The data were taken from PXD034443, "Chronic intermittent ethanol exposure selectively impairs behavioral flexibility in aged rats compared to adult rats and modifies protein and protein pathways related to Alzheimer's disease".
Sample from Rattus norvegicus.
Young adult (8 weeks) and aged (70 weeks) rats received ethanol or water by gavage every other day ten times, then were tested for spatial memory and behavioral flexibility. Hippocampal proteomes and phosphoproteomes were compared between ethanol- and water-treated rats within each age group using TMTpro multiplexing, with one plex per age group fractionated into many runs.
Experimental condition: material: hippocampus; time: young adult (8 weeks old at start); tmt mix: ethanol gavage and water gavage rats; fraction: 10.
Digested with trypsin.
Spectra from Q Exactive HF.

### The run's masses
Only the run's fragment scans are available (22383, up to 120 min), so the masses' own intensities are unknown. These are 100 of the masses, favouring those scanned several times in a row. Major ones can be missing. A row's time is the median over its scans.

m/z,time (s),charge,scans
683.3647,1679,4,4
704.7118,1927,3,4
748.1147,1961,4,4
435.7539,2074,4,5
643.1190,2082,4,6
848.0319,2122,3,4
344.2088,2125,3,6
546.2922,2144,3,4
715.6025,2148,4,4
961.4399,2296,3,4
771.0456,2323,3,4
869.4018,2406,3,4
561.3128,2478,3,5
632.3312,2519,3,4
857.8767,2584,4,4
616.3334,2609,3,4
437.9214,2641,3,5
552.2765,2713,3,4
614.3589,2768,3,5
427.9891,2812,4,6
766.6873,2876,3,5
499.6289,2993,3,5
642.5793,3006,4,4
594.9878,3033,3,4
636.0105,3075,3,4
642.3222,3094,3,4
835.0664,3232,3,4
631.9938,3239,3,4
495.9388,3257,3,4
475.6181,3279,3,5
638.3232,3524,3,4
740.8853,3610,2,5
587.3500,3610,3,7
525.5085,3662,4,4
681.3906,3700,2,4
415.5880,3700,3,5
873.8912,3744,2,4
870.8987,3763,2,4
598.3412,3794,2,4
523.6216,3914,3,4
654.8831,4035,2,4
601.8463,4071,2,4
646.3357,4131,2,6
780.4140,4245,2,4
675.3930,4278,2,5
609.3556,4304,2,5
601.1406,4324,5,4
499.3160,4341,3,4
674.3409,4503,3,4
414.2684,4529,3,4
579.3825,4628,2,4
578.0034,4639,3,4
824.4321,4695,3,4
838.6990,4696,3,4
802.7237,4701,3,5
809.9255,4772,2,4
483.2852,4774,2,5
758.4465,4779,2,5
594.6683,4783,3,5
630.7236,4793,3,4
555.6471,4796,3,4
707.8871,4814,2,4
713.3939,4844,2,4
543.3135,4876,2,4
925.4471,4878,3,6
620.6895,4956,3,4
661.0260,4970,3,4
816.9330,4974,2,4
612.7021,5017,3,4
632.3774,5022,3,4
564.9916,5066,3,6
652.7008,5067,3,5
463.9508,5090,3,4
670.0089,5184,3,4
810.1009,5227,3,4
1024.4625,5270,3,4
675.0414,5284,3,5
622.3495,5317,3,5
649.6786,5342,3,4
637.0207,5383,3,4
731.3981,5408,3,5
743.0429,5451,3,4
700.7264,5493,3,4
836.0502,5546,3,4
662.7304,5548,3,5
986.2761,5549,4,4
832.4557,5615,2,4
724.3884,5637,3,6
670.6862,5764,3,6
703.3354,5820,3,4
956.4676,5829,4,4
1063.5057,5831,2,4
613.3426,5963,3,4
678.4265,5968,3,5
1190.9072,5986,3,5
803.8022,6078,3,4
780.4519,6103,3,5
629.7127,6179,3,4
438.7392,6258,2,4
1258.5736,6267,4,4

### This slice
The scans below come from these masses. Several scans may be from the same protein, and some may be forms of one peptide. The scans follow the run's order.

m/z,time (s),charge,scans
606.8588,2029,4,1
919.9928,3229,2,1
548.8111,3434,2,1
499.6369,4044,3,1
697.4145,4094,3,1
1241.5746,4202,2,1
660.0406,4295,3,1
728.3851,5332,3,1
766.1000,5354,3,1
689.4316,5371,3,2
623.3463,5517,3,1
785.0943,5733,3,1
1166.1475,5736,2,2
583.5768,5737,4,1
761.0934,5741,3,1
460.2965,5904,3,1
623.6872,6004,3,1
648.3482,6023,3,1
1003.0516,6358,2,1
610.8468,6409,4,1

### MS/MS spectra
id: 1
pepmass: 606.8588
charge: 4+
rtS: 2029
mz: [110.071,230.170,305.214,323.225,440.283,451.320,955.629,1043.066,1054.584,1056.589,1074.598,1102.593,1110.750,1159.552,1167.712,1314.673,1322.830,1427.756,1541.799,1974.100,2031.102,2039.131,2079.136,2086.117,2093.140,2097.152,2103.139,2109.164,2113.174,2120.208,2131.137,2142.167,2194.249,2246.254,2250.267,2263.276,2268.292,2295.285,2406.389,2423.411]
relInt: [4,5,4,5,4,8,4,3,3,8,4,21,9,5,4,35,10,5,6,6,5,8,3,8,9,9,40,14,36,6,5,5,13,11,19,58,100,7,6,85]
Labelled peaks:
- y1, 451.320
- y4, 1110.750
- y6, 1322.830
- b8, 1102.593
- b10, 1314.673
- b11, 1427.756
- b12, 1541.799
- b13, 1974.100
- a8, 1074.598
- cleaved tag, 305.214
Assignment: (+304.21)-NRPSSAANPDLNK(+304.21)K(+304.21) [90%]
Source protein: Coiled-coil domain-containing protein 181 (Ccdc181, Q6AYN9)

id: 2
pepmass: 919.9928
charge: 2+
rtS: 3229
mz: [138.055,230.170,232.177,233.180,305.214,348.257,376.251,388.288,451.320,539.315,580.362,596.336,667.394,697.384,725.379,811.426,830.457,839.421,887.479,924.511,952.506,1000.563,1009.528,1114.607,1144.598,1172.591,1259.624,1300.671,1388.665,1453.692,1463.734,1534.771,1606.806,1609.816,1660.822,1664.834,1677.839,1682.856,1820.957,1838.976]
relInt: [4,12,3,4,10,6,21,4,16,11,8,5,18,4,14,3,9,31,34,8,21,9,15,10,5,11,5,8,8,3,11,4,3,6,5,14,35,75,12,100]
Labelled peaks:
- y1, 451.320
- y2, 580.362
- y3, 667.394
- y4, 830.457
- y5, 887.479
- y6, 1000.563
- y7, 1114.607
- y9, 1300.671
- y10, 1463.734
- b1, 376.251
- b2, 539.315
- b3, 596.336
- b4, 725.379
- b5, 839.421
- b6, 952.506
- b7, 1009.528
- b8, 1172.591
- b9, 1259.624
- b10, 1388.665
- a1, 348.257
- a4, 697.384
- a5, 811.426
- a6, 924.511
- a8, 1144.598
- prec, 1838.976
- cleaved tag, 305.214
Assignment: (+304.21)-AYGENIGYSEK(+304.21) [99%]
Source protein: Sodium/potassium-transporting ATPase subunit beta-1 (Atp1b1, P07340)

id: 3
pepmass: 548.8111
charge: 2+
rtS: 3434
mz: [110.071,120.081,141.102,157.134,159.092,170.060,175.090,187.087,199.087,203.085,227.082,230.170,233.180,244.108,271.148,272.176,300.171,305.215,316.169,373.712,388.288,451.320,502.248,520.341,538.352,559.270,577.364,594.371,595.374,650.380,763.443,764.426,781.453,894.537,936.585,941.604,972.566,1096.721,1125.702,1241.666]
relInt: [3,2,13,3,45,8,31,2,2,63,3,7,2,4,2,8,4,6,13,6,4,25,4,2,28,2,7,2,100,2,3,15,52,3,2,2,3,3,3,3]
Labelled peaks:
- y1, 451.320
- y2, 538.352
- y3, 595.374
- y4, 781.453
- y5, 894.537
- b2, 203.085
- b3, 316.169
- b4, 502.248
- b5, 559.270
- y2-18, 520.341
- y3-18, 577.364
- y4-18, 763.443
- y4-17, 764.426
- a2, 175.090
- internal-WG, 244.108
- internal-IW-28, 272.176
- internal-IW, 300.171
- Imm-W, 159.092
- cleaved tag, 305.215
Assignment: MAIWGSK(+304.21) [98%]
Source protein: Glutathione S-transferase Mu 7 (Gstm7, P08009)

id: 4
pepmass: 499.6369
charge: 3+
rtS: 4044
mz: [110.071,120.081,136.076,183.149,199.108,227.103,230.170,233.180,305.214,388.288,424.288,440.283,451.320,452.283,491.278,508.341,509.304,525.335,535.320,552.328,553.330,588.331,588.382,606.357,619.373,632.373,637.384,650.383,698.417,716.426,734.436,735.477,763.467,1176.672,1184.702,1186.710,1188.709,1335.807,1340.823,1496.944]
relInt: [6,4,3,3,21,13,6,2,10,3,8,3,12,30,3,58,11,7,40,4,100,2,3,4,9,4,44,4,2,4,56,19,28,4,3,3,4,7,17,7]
Labelled peaks:
- y1, 451.320
- y2, 508.341
- y3, 637.384
- y4, 734.436
- b1, 452.283
- b2, 553.330
- b3, 650.383
- b4, 763.467
- y3-18, 619.373
- y4-18, 716.426
- b2-18, 535.320
- b3-18, 632.373
- a1, 424.288
- a2, 525.335
- a4, 735.477
- internal-TP, 199.108
- internal-PE, 227.103
- Imm-F, 120.081
- cleaved tag, 305.214
Assignment: (+304.21)-FTPLPEGK(+304.21) [99%]
Source protein: CAAX prenyl protease (Zmpste24, A6IS04)

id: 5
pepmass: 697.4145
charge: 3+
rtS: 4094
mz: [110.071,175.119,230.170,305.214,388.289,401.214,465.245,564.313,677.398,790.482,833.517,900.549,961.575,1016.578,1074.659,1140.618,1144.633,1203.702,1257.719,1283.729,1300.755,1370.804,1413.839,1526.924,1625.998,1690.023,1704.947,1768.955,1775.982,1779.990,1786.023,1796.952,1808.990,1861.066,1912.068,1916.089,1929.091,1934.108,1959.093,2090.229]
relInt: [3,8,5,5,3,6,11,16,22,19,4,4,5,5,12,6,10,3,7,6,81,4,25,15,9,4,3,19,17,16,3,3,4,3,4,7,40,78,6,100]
Labelled peaks:
- y1, 175.119
- y3, 401.214
- y4, 833.517
- y5, 961.575
- y6, 1074.659
- y7, 1203.702
- y8, 1300.755
- y9, 1413.839
- y10, 1526.924
- y11, 1625.998
- b1, 465.245
- b2, 564.313
- b3, 677.398
- b4, 790.482
- b6, 1016.578
- b8, 1257.719
- b9, 1690.023
- y8-17, 1283.729
- prec, 2090.229
- internal-PEIQK(+304.21), 900.549
- cleaved tag, 305.214
Assignment: (+304.21)-C(+57.02)VILPEIQK(+304.21)PER [99%]
Source protein: Protein transport protein Sec61 subunit alpha isoform 1 (Sec61a1, P61621)

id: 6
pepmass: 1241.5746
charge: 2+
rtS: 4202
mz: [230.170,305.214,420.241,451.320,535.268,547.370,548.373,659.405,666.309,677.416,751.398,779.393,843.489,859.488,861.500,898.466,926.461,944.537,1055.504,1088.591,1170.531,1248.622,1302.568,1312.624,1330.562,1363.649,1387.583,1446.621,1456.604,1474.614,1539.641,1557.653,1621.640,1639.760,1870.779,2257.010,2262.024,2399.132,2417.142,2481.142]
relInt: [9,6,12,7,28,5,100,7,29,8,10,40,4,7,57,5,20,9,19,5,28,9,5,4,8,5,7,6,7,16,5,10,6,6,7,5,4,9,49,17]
Labelled peaks:
- y1, 451.320
- y2, 548.373
- y3, 677.416
- y5, 861.500
- y9, 1312.624
- b1, 420.241
- b2, 535.268
- b3, 666.309
- b4, 779.393
- b5, 926.461
- b6, 1055.504
- b7, 1170.531
- b8, 1330.562
- b9, 1387.583
- b10, 1474.614
- b11, 1621.640
- y3-18, 659.405
- y5-18, 843.489
- y6-64, 944.537
- y8-64, 1088.591
- y9-64, 1248.622
- y10-64, 1363.649
- y12-64, 1639.760
- b10-18, 1456.604
- b11-64, 1557.653
- b14-64, 1870.779
- a4, 751.398
- a5, 898.466
- a8, 1302.568
- a10, 1446.621
- cleaved tag, 305.214
Assignment: (+304.21)-DDMIFEDC(+57.02)GSM(+15.99)PSEPK(+304.21) [99%]
Source protein: Sodium/potassium-transporting ATPase subunit beta-1 (Atp1b1, P07340)

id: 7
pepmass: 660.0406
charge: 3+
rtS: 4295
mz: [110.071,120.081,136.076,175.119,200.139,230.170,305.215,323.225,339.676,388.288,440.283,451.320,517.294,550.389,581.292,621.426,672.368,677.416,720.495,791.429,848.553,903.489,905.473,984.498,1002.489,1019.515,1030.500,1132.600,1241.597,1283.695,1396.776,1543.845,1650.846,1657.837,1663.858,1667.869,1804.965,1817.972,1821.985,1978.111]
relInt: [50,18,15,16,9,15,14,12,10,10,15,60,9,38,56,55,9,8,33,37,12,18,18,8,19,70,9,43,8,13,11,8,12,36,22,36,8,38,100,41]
Labelled peaks:
- y1, 175.119
- y7, 984.498
- y9, 1241.597
- b5, 1283.695
- b6, 1396.776
- b7, 1543.845
- b2-17, 848.553
- prec, 1978.111
- Imm-F, 120.081
- cleaved tag, 305.215
Assignment: (+304.21)-K(+304.21)QEEC(+57.02)LFFLR [90%]
Source protein: Coiled-coil domain-containing protein 181 (Ccdc181, Q6AYN9)
Apparently also in the isolation window: (+304.21)-M(+15.99)EPLNNLQVAVK(+304.21), 3+, precursor 660.72. Ions: y1 451.320, y2 550.389, b2 581.292, y3 621.426, y4 720.495, b4 791.429, b5 905.473, b6 1019.515, b7 1132.600

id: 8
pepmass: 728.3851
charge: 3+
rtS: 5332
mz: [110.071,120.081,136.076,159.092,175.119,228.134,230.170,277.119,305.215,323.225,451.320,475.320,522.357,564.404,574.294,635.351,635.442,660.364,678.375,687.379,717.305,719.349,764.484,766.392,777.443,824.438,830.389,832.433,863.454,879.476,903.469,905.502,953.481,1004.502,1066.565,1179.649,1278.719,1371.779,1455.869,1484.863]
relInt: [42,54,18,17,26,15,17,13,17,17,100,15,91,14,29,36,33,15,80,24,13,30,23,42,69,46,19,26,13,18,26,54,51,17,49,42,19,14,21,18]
Labelled peaks:
- y1, 451.320
- y2, 522.357
- y3, 635.442
- y4, 764.484
- b7, 717.305
- b8, 830.389
- Imm-F, 120.081
- cleaved tag, 305.215
Assignment: LQSSDGEIFEVDVEIAK(+304.21) [90%]
Source protein: S-phase kinase-associated protein 1 (Skp1, Q6PEC4)

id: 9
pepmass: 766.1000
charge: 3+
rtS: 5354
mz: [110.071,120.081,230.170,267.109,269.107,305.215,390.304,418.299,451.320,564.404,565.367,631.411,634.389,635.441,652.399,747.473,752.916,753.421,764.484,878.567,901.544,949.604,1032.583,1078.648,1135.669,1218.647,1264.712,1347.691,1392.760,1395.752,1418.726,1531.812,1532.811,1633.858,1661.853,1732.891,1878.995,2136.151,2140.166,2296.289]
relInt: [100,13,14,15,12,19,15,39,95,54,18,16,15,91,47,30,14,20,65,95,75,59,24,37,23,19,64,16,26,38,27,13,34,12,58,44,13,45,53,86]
Labelled peaks:
- y1, 451.320
- y2, 564.404
- y3, 635.441
- y4, 764.484
- y5, 901.544
- y6, 1032.583
- y8, 1218.647
- y9, 1347.691
- y10, 1418.726
- y11, 1531.812
- y14, 1878.995
- b1, 418.299
- b2, 565.367
- b3, 652.399
- b5, 878.567
- b6, 949.604
- b7, 1078.648
- b8, 1135.669
- b9, 1264.712
- b10, 1395.752
- b11, 1532.811
- b12, 1661.853
- b13, 1732.891
- b3-18, 634.389
- b4-18, 747.473
- a1, 390.304
- a12, 1633.858
- prec, 2296.289
- internal-HE, 267.109
- internal-MH, 269.107
- Imm-H, 110.071
- Imm-F, 120.081
- cleaved tag, 305.215
Assignment: (+304.21)-IFSIIAEGEMHEAIK(+304.21) [99%]
Source protein: Importin 5 (Ipo5, A0ABK0LAL4)

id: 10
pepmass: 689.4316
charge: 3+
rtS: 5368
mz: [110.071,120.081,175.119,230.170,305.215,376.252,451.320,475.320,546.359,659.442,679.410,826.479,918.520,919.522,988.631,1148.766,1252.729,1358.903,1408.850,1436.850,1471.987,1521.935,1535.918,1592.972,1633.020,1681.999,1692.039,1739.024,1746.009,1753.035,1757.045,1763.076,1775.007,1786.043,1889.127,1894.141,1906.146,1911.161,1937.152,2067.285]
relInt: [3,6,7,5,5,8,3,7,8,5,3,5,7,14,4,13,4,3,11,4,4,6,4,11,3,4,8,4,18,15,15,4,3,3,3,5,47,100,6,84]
Labelled peaks:
- y1, 175.119
- y7, 918.520
- b1, 376.252
- b2, 475.320
- b3, 546.359
- b4, 659.442
- b6, 1148.766
- b8, 1358.903
- b9, 1471.987
- Imm-F, 120.081
- cleaved tag, 305.215
Assignment: (+304.21)-AVALGK(+304.21)PILC(+57.02)LFR [90%]
Source protein: 5-hydroxymethyl-dUMP N-hydrolase (Dnph1, O35820)

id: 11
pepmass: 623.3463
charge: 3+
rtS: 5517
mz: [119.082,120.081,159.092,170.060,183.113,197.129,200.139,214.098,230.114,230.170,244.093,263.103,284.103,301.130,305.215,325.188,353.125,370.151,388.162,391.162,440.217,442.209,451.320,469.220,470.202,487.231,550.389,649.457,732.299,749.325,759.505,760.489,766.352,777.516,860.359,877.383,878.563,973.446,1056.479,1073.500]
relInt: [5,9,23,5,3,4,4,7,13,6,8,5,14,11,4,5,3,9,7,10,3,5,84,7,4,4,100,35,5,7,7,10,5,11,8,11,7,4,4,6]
Labelled peaks:
- y1, 451.320
- y2, 550.389
- y3, 649.457
- y4, 777.516
- y5, 878.563
- b2, 301.130
- b3, 388.162
- b4, 487.231
- b6, 749.325
- b7, 877.383
- y4-18, 759.505
- y4-17, 760.489
- b2-17, 284.103
- b3-18, 370.151
- b4-18, 469.220
- b4-17, 470.202
- b6-17, 732.299
- b7-17, 860.359
- b8-17, 973.446
- b9-18, 1073.500
- internal-TQ, 230.114
- internal-DQ, 244.093
- internal-FD, 263.103
- internal-FDQ, 391.162
- Imm-F, 120.081
- Imm-W, 159.092
- cleaved tag, 305.215
Assignment: WNSVFDQLTQVVK(+304.21) [99%]
Source protein: mitogen-activated protein kinase kinase (Map2k4, A0A8I5ZS39)

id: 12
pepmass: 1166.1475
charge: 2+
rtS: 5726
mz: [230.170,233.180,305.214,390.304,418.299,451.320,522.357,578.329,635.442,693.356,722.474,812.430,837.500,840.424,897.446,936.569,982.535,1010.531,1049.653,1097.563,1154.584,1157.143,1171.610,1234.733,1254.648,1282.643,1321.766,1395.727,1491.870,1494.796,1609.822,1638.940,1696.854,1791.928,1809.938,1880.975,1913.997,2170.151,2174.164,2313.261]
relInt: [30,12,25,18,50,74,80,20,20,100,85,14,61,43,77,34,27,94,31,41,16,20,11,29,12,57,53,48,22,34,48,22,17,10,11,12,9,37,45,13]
Labelled peaks:
- y1, 451.320
- y2, 522.357
- y3, 635.442
- y4, 722.474
- y5, 837.500
- y6, 936.569
- y7, 1049.653
- y9, 1234.733
- y10, 1321.766
- y12, 1491.870
- y13, 1638.940
- y15, 1913.997
- b1, 418.299
- b2, 578.329
- b3, 693.356
- b4, 840.424
- b5, 897.446
- b6, 1010.531
- b7, 1097.563
- b8, 1154.584
- b9, 1282.643
- b10, 1395.727
- b11, 1494.796
- b12, 1609.822
- b13, 1696.854
- b14, 1809.938
- b15, 1880.975
- b14-18, 1791.928
- a1, 390.304
- a4, 812.430
- a6, 982.535
- a9, 1254.648
- prec-18^2+, 1157.143
- cleaved tag, 305.214
Assignment: (+304.21)-LC(+57.02)DFGISGQLVDSIAK(+304.21) [99%]
Source protein: mitogen-activated protein kinase kinase (Map2k4, A0A8I5ZS39)

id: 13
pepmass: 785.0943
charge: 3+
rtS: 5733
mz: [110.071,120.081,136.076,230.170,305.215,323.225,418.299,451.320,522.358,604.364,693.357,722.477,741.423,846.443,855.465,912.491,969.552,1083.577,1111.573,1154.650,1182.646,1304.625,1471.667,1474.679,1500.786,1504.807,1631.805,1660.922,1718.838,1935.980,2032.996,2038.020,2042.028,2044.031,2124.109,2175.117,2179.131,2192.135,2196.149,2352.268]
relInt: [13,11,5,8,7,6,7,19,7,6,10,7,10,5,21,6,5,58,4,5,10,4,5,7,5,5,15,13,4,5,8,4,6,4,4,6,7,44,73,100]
Labelled peaks:
- y1, 451.320
- y2, 522.358
- y4, 722.477
- y13, 1660.922
- y15, 1935.980
- b1, 418.299
- b3, 693.357
- b12, 1631.805
- b13, 1718.838
- Imm-F, 120.081
- cleaved tag, 305.215
Assignment: (+304.21)-LC(+57.02)DFGISGQLVDSIAK(+304.21) and a sodium ion in place of a proton (+21.982 Da), position not fixed by the fragments [40%]
Source protein: mitogen-activated protein kinase kinase (Map2k4, A0A8I5ZS39), if the peptide is right

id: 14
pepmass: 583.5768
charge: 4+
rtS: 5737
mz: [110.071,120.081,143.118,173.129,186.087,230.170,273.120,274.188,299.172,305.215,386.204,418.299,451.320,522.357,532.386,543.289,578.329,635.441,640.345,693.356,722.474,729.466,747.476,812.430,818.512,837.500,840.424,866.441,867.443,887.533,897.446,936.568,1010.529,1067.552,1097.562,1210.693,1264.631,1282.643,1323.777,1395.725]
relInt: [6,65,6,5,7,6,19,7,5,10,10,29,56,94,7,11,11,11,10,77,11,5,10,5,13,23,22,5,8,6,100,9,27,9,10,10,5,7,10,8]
Same neutral mass as scan 12, at another charge and at about the same time. Shared peaks include that scan's b9, b10, y1, y2, y3, y4, y5 and y6.
Labelled peaks:
- y1, 451.320
- y2, 522.357
- y3, 635.441
- y4, 722.474
- y5, 837.500
- y6, 936.568
- b1, 418.299
- b2, 578.329
- b3, 693.356
- b4, 840.424
- b5, 897.446
- b6, 1010.529
- b7, 1097.562
- b9, 1282.643
- b10, 1395.725
- b9-18, 1264.631
- a4, 812.430
- internal-GQ, 186.087
- internal-SGQ, 273.120
- internal-GQL, 299.172
- internal-ISGQ, 386.204
- Imm-F, 120.081
- cleaved tag, 305.215
Assignment: (+304.21)-LC(+57.02)DFGISGQLVDSIAK(+304.21) [99%]
Source protein: mitogen-activated protein kinase kinase (Map2k4, A0A8I5ZS39)

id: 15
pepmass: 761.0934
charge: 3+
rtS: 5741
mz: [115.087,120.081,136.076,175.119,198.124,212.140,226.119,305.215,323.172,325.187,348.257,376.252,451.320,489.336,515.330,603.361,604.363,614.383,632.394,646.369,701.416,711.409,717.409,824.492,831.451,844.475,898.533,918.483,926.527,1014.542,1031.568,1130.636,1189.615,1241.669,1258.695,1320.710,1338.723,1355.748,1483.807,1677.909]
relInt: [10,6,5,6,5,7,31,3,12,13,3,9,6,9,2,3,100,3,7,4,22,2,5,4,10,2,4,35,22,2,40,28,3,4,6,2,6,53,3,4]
Labelled peaks:
- y1, 175.119
- y4, 515.330
- y5, 646.369
- y6, 717.409
- y7, 831.451
- y8, 918.483
- y9, 1031.568
- y10, 1130.636
- y11, 1258.695
- y12, 1355.748
- y13, 1483.807
- y15, 1677.909
- b1, 376.252
- b2, 489.336
- b3, 604.363
- b4, 701.416
- b6, 926.527
- y9-17, 1014.542
- y11-17, 1241.669
- y12-17, 1338.723
- a1, 348.257
- a6, 898.533
- internal-PQ-28, 198.124
- internal-PQ, 226.119
- internal-PPQ, 323.172
- internal-PQV, 325.187
- cleaved tag, 305.215
Assignment: (+304.21)-ALDPPQPQVISNAMNLLR [99%]
Source protein: ATP-dependent RNA helicase DHX29 (Dhx29, D3ZHW0)

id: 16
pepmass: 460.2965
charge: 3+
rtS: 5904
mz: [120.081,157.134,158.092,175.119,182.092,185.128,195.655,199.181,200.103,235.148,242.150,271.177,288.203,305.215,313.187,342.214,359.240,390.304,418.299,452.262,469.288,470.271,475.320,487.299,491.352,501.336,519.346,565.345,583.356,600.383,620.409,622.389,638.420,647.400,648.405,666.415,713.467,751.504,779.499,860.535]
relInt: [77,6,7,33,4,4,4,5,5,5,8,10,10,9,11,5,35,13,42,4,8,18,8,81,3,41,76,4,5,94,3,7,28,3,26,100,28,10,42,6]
Labelled peaks:
- y1, 175.119
- y2, 288.203
- y3, 359.240
- y4, 487.299
- y5, 600.383
- y6, 713.467
- y7, 860.535
- b1, 418.299
- b2, 519.346
- b3, 666.415
- b4, 779.499
- y1-17, 158.092
- y2-17, 271.177
- y3-17, 342.214
- y4-18, 469.288
- y4-17, 470.271
- y5-17, 583.356
- b2-18, 501.336
- b3-18, 648.405
- a1, 390.304
- a2, 491.352
- a3, 638.420
- a4, 751.504
- internal-AI-28, 157.134
- internal-AI, 185.128
- internal-QA, 200.103
- internal-LQ, 242.150
- internal-LQA, 313.187
- Imm-F, 120.081
- cleaved tag, 305.215
Assignment: (+304.21)-ITFLLQAIR [99%]
Source protein: Importin 5 (Ipo5, A0ABK0LAL4)

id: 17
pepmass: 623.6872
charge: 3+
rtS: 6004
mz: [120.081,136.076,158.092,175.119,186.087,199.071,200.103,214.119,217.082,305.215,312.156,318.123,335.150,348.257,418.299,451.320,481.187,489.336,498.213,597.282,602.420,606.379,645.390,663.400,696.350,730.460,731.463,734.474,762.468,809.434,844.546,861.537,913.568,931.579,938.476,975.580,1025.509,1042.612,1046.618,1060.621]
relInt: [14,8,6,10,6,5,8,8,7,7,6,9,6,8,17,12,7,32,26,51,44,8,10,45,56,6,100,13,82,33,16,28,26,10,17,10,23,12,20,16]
Labelled peaks:
- y1, 175.119
- y2, 335.150
- y3, 498.213
- y4, 597.282
- y5, 696.350
- y6, 809.434
- y7, 938.476
- y8, 1025.509
- b1, 418.299
- b2, 489.336
- b3, 602.420
- b4, 731.463
- b5, 844.546
- b6, 931.579
- b7, 1060.621
- y1-17, 158.092
- y2-17, 318.123
- y3-17, 481.187
- b6-18, 913.568
- b7-18, 1042.612
- internal-SE-18, 199.071
- internal-SE, 217.082
- Imm-Y, 136.076
- cleaved tag, 305.215
Assignment: (+304.21)-IALELSELVVYC(+57.02)R [99%]
Source protein: 1-phosphatidylinositol 4,5-bisphosphate phosphodiesterase gamma-1 (Plcg1, P10686)

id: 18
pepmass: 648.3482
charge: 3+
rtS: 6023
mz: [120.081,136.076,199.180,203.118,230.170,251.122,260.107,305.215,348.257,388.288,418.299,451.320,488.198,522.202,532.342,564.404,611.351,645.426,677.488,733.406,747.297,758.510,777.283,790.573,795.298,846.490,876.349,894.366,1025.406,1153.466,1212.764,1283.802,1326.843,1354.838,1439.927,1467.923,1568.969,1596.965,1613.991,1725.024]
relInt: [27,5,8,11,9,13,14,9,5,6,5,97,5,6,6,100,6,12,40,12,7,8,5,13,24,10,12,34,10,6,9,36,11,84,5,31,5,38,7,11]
Labelled peaks:
- y1, 451.320
- y2, 564.404
- y3, 677.488
- y4, 790.573
- b4, 522.202
- b7, 795.298
- b8, 894.366
- b9, 1025.406
- b10, 1153.466
- b7-18, 777.283
- b8-18, 876.349
- a2, 251.122
- internal-MQ, 260.107
- Imm-F, 120.081
- cleaved tag, 305.215
Assignment: FMQDASDVMQLLLK(+304.21) [99%]
Source protein: Importin 5 (Ipo5, A0ABK0LAL4)

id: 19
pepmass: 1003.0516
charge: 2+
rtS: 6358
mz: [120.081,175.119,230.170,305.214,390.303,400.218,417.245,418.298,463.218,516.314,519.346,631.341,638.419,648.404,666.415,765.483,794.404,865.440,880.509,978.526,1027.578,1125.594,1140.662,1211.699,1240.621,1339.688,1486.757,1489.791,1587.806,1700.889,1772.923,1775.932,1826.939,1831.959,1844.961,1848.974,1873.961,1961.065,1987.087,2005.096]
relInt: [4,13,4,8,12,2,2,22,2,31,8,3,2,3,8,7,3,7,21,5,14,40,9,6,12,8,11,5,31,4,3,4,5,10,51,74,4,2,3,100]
Labelled peaks:
- y1, 175.119
- y3, 417.245
- y4, 516.314
- y5, 631.341
- y6, 794.404
- y7, 865.440
- y8, 978.526
- y9, 1125.594
- y10, 1240.621
- y11, 1339.688
- y12, 1486.757
- y13, 1587.806
- b1, 418.298
- b2, 519.346
- b3, 666.415
- b4, 765.483
- b5, 880.509
- b6, 1027.578
- b7, 1140.662
- b8, 1211.699
- b10, 1489.791
- y3-17, 400.218
- b3-18, 648.404
- a1, 390.303
- a3, 638.419
- prec, 2005.096
- internal-TFVD, 463.218
- Imm-F, 120.081
- cleaved tag, 305.214
Assignment: (+304.21)-ITFVDFIAYDVLER [99%]
Source protein: Glutathione S-transferase Mu 7 (Gstm7, P08009)

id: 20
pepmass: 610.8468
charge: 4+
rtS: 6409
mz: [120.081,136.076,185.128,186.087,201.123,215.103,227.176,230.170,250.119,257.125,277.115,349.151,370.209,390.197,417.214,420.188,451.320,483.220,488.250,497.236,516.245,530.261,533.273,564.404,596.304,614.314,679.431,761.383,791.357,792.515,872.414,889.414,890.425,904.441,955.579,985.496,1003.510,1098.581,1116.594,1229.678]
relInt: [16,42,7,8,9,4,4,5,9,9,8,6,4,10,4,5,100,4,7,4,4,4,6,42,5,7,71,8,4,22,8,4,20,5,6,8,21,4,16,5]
Labelled peaks:
- y1, 451.320
- y2, 564.404
- y3, 679.431
- y4, 792.515
- y5, 955.579
- b2, 215.103
- b6, 614.314
- b7, 761.383
- b8, 890.425
- b9, 1003.510
- b10, 1116.594
- b11, 1229.678
- b5-18, 483.220
- b6-18, 596.304
- b8-18, 872.414
- b9-18, 985.496
- b10-18, 1098.581
- internal-LA, 185.128
- internal-QG, 186.087
- internal-LI, 227.176
- internal-AAN, 257.125
- internal-ANY, 349.151
- internal-LAAN, 370.209
- internal-AANY, 420.188
- Imm-F, 120.081
- Imm-Y, 136.076
Assignment: VDQGTLFELILAANYLDIK(+304.21) [99%]
Source protein: S-phase kinase-associated protein 1 (Skp1, Q6PEC4)

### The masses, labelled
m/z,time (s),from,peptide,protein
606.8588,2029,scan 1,(+304.21)-NRPSSAANPDLNK(+304.21)K(+304.21),Ccdc181
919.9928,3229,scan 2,(+304.21)-AYGENIGYSEK(+304.21),Atp1b1
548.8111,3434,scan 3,MAIWGSK(+304.21),Gstm7
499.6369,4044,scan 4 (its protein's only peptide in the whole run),(+304.21)-FTPLPEGK(+304.21),Zmpste24 (rests on one peptide)
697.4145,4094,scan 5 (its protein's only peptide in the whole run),(+304.21)-C(+57.02)VILPEIQK(+304.21)PER,Sec61a1 (rests on one peptide)
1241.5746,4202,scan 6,(+304.21)-DDMIFEDC(+57.02)GSM(+15.99)PSEPK(+304.21),Atp1b1
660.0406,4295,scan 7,(+304.21)-K(+304.21)QEEC(+57.02)LFFLR,Ccdc181
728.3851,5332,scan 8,LQSSDGEIFEVDVEIAK(+304.21),Skp1
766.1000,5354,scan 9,(+304.21)-IFSIIAEGEMHEAIK(+304.21),Ipo5
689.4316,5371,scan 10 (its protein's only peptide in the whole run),(+304.21)-AVALGK(+304.21)PILC(+57.02)LFR,Dnph1 (rests on one peptide)
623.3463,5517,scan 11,WNSVFDQLTQVVK(+304.21),Map2k4
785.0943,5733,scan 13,(+304.21)-LC(+57.02)DFGISGQLVDSIAK(+304.21) + a sodium ion in place of a proton (+21.982 Da) (site open) (only a guess),"Map2k4, if the peptide is right"
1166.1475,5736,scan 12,(+304.21)-LC(+57.02)DFGISGQLVDSIAK(+304.21),Map2k4
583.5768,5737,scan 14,(+304.21)-LC(+57.02)DFGISGQLVDSIAK(+304.21),Map2k4
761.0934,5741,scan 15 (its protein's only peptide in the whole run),(+304.21)-ALDPPQPQVISNAMNLLR,Dhx29 (rests on one peptide)
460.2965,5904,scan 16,(+304.21)-ITFLLQAIR,Ipo5
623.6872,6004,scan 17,(+304.21)-IALELSELVVYC(+57.02)R,Plcg1
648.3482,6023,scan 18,FMQDASDVMQLLLK(+304.21),Ipo5
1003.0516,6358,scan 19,(+304.21)-ITFVDFIAYDVLER,Gstm7
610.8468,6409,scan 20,VDQGTLFELILAANYLDIK(+304.21),Skp1

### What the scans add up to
- Scans 1 and 7: 2 peptides of Coiled-coil domain-containing protein 181 (Ccdc181, Q6AYN9). These scans cover residues 299-312 and 436-445 of its 509 residues.
- Scans 2 and 6: 2 peptides of Sodium/potassium-transporting ATPase subunit beta-1 (Atp1b1, P07340). These scans cover residues 119-134 and 279-289 of its 304 residues.
- Scans 3 and 19: 2 peptides of Glutathione S-transferase Mu 7 (Gstm7, P08009). These scans cover residues 153-166 and 212-218 of its 218 residues.
- Scans 8 and 20: 2 peptides of S-phase kinase-associated protein 1 (Skp1, Q6PEC4). These scans cover residues 6-22 and 95-113 of its 163 residues.
- Scans 9, 16 and 18: 3 peptides of Importin 5 (Ipo5, A0ABK0LAL4). These scans cover residues 187-195, 718-731 and 1183-1197 of its 1242 residues.
- Scans 11, 12 and 14: 2 peptides of mitogen-activated protein kinase kinase (Map2k4, A0A8I5ZS39). These scans cover residues 268-283 and 333-345 of its 422 residues. Scan 13 may belong here too.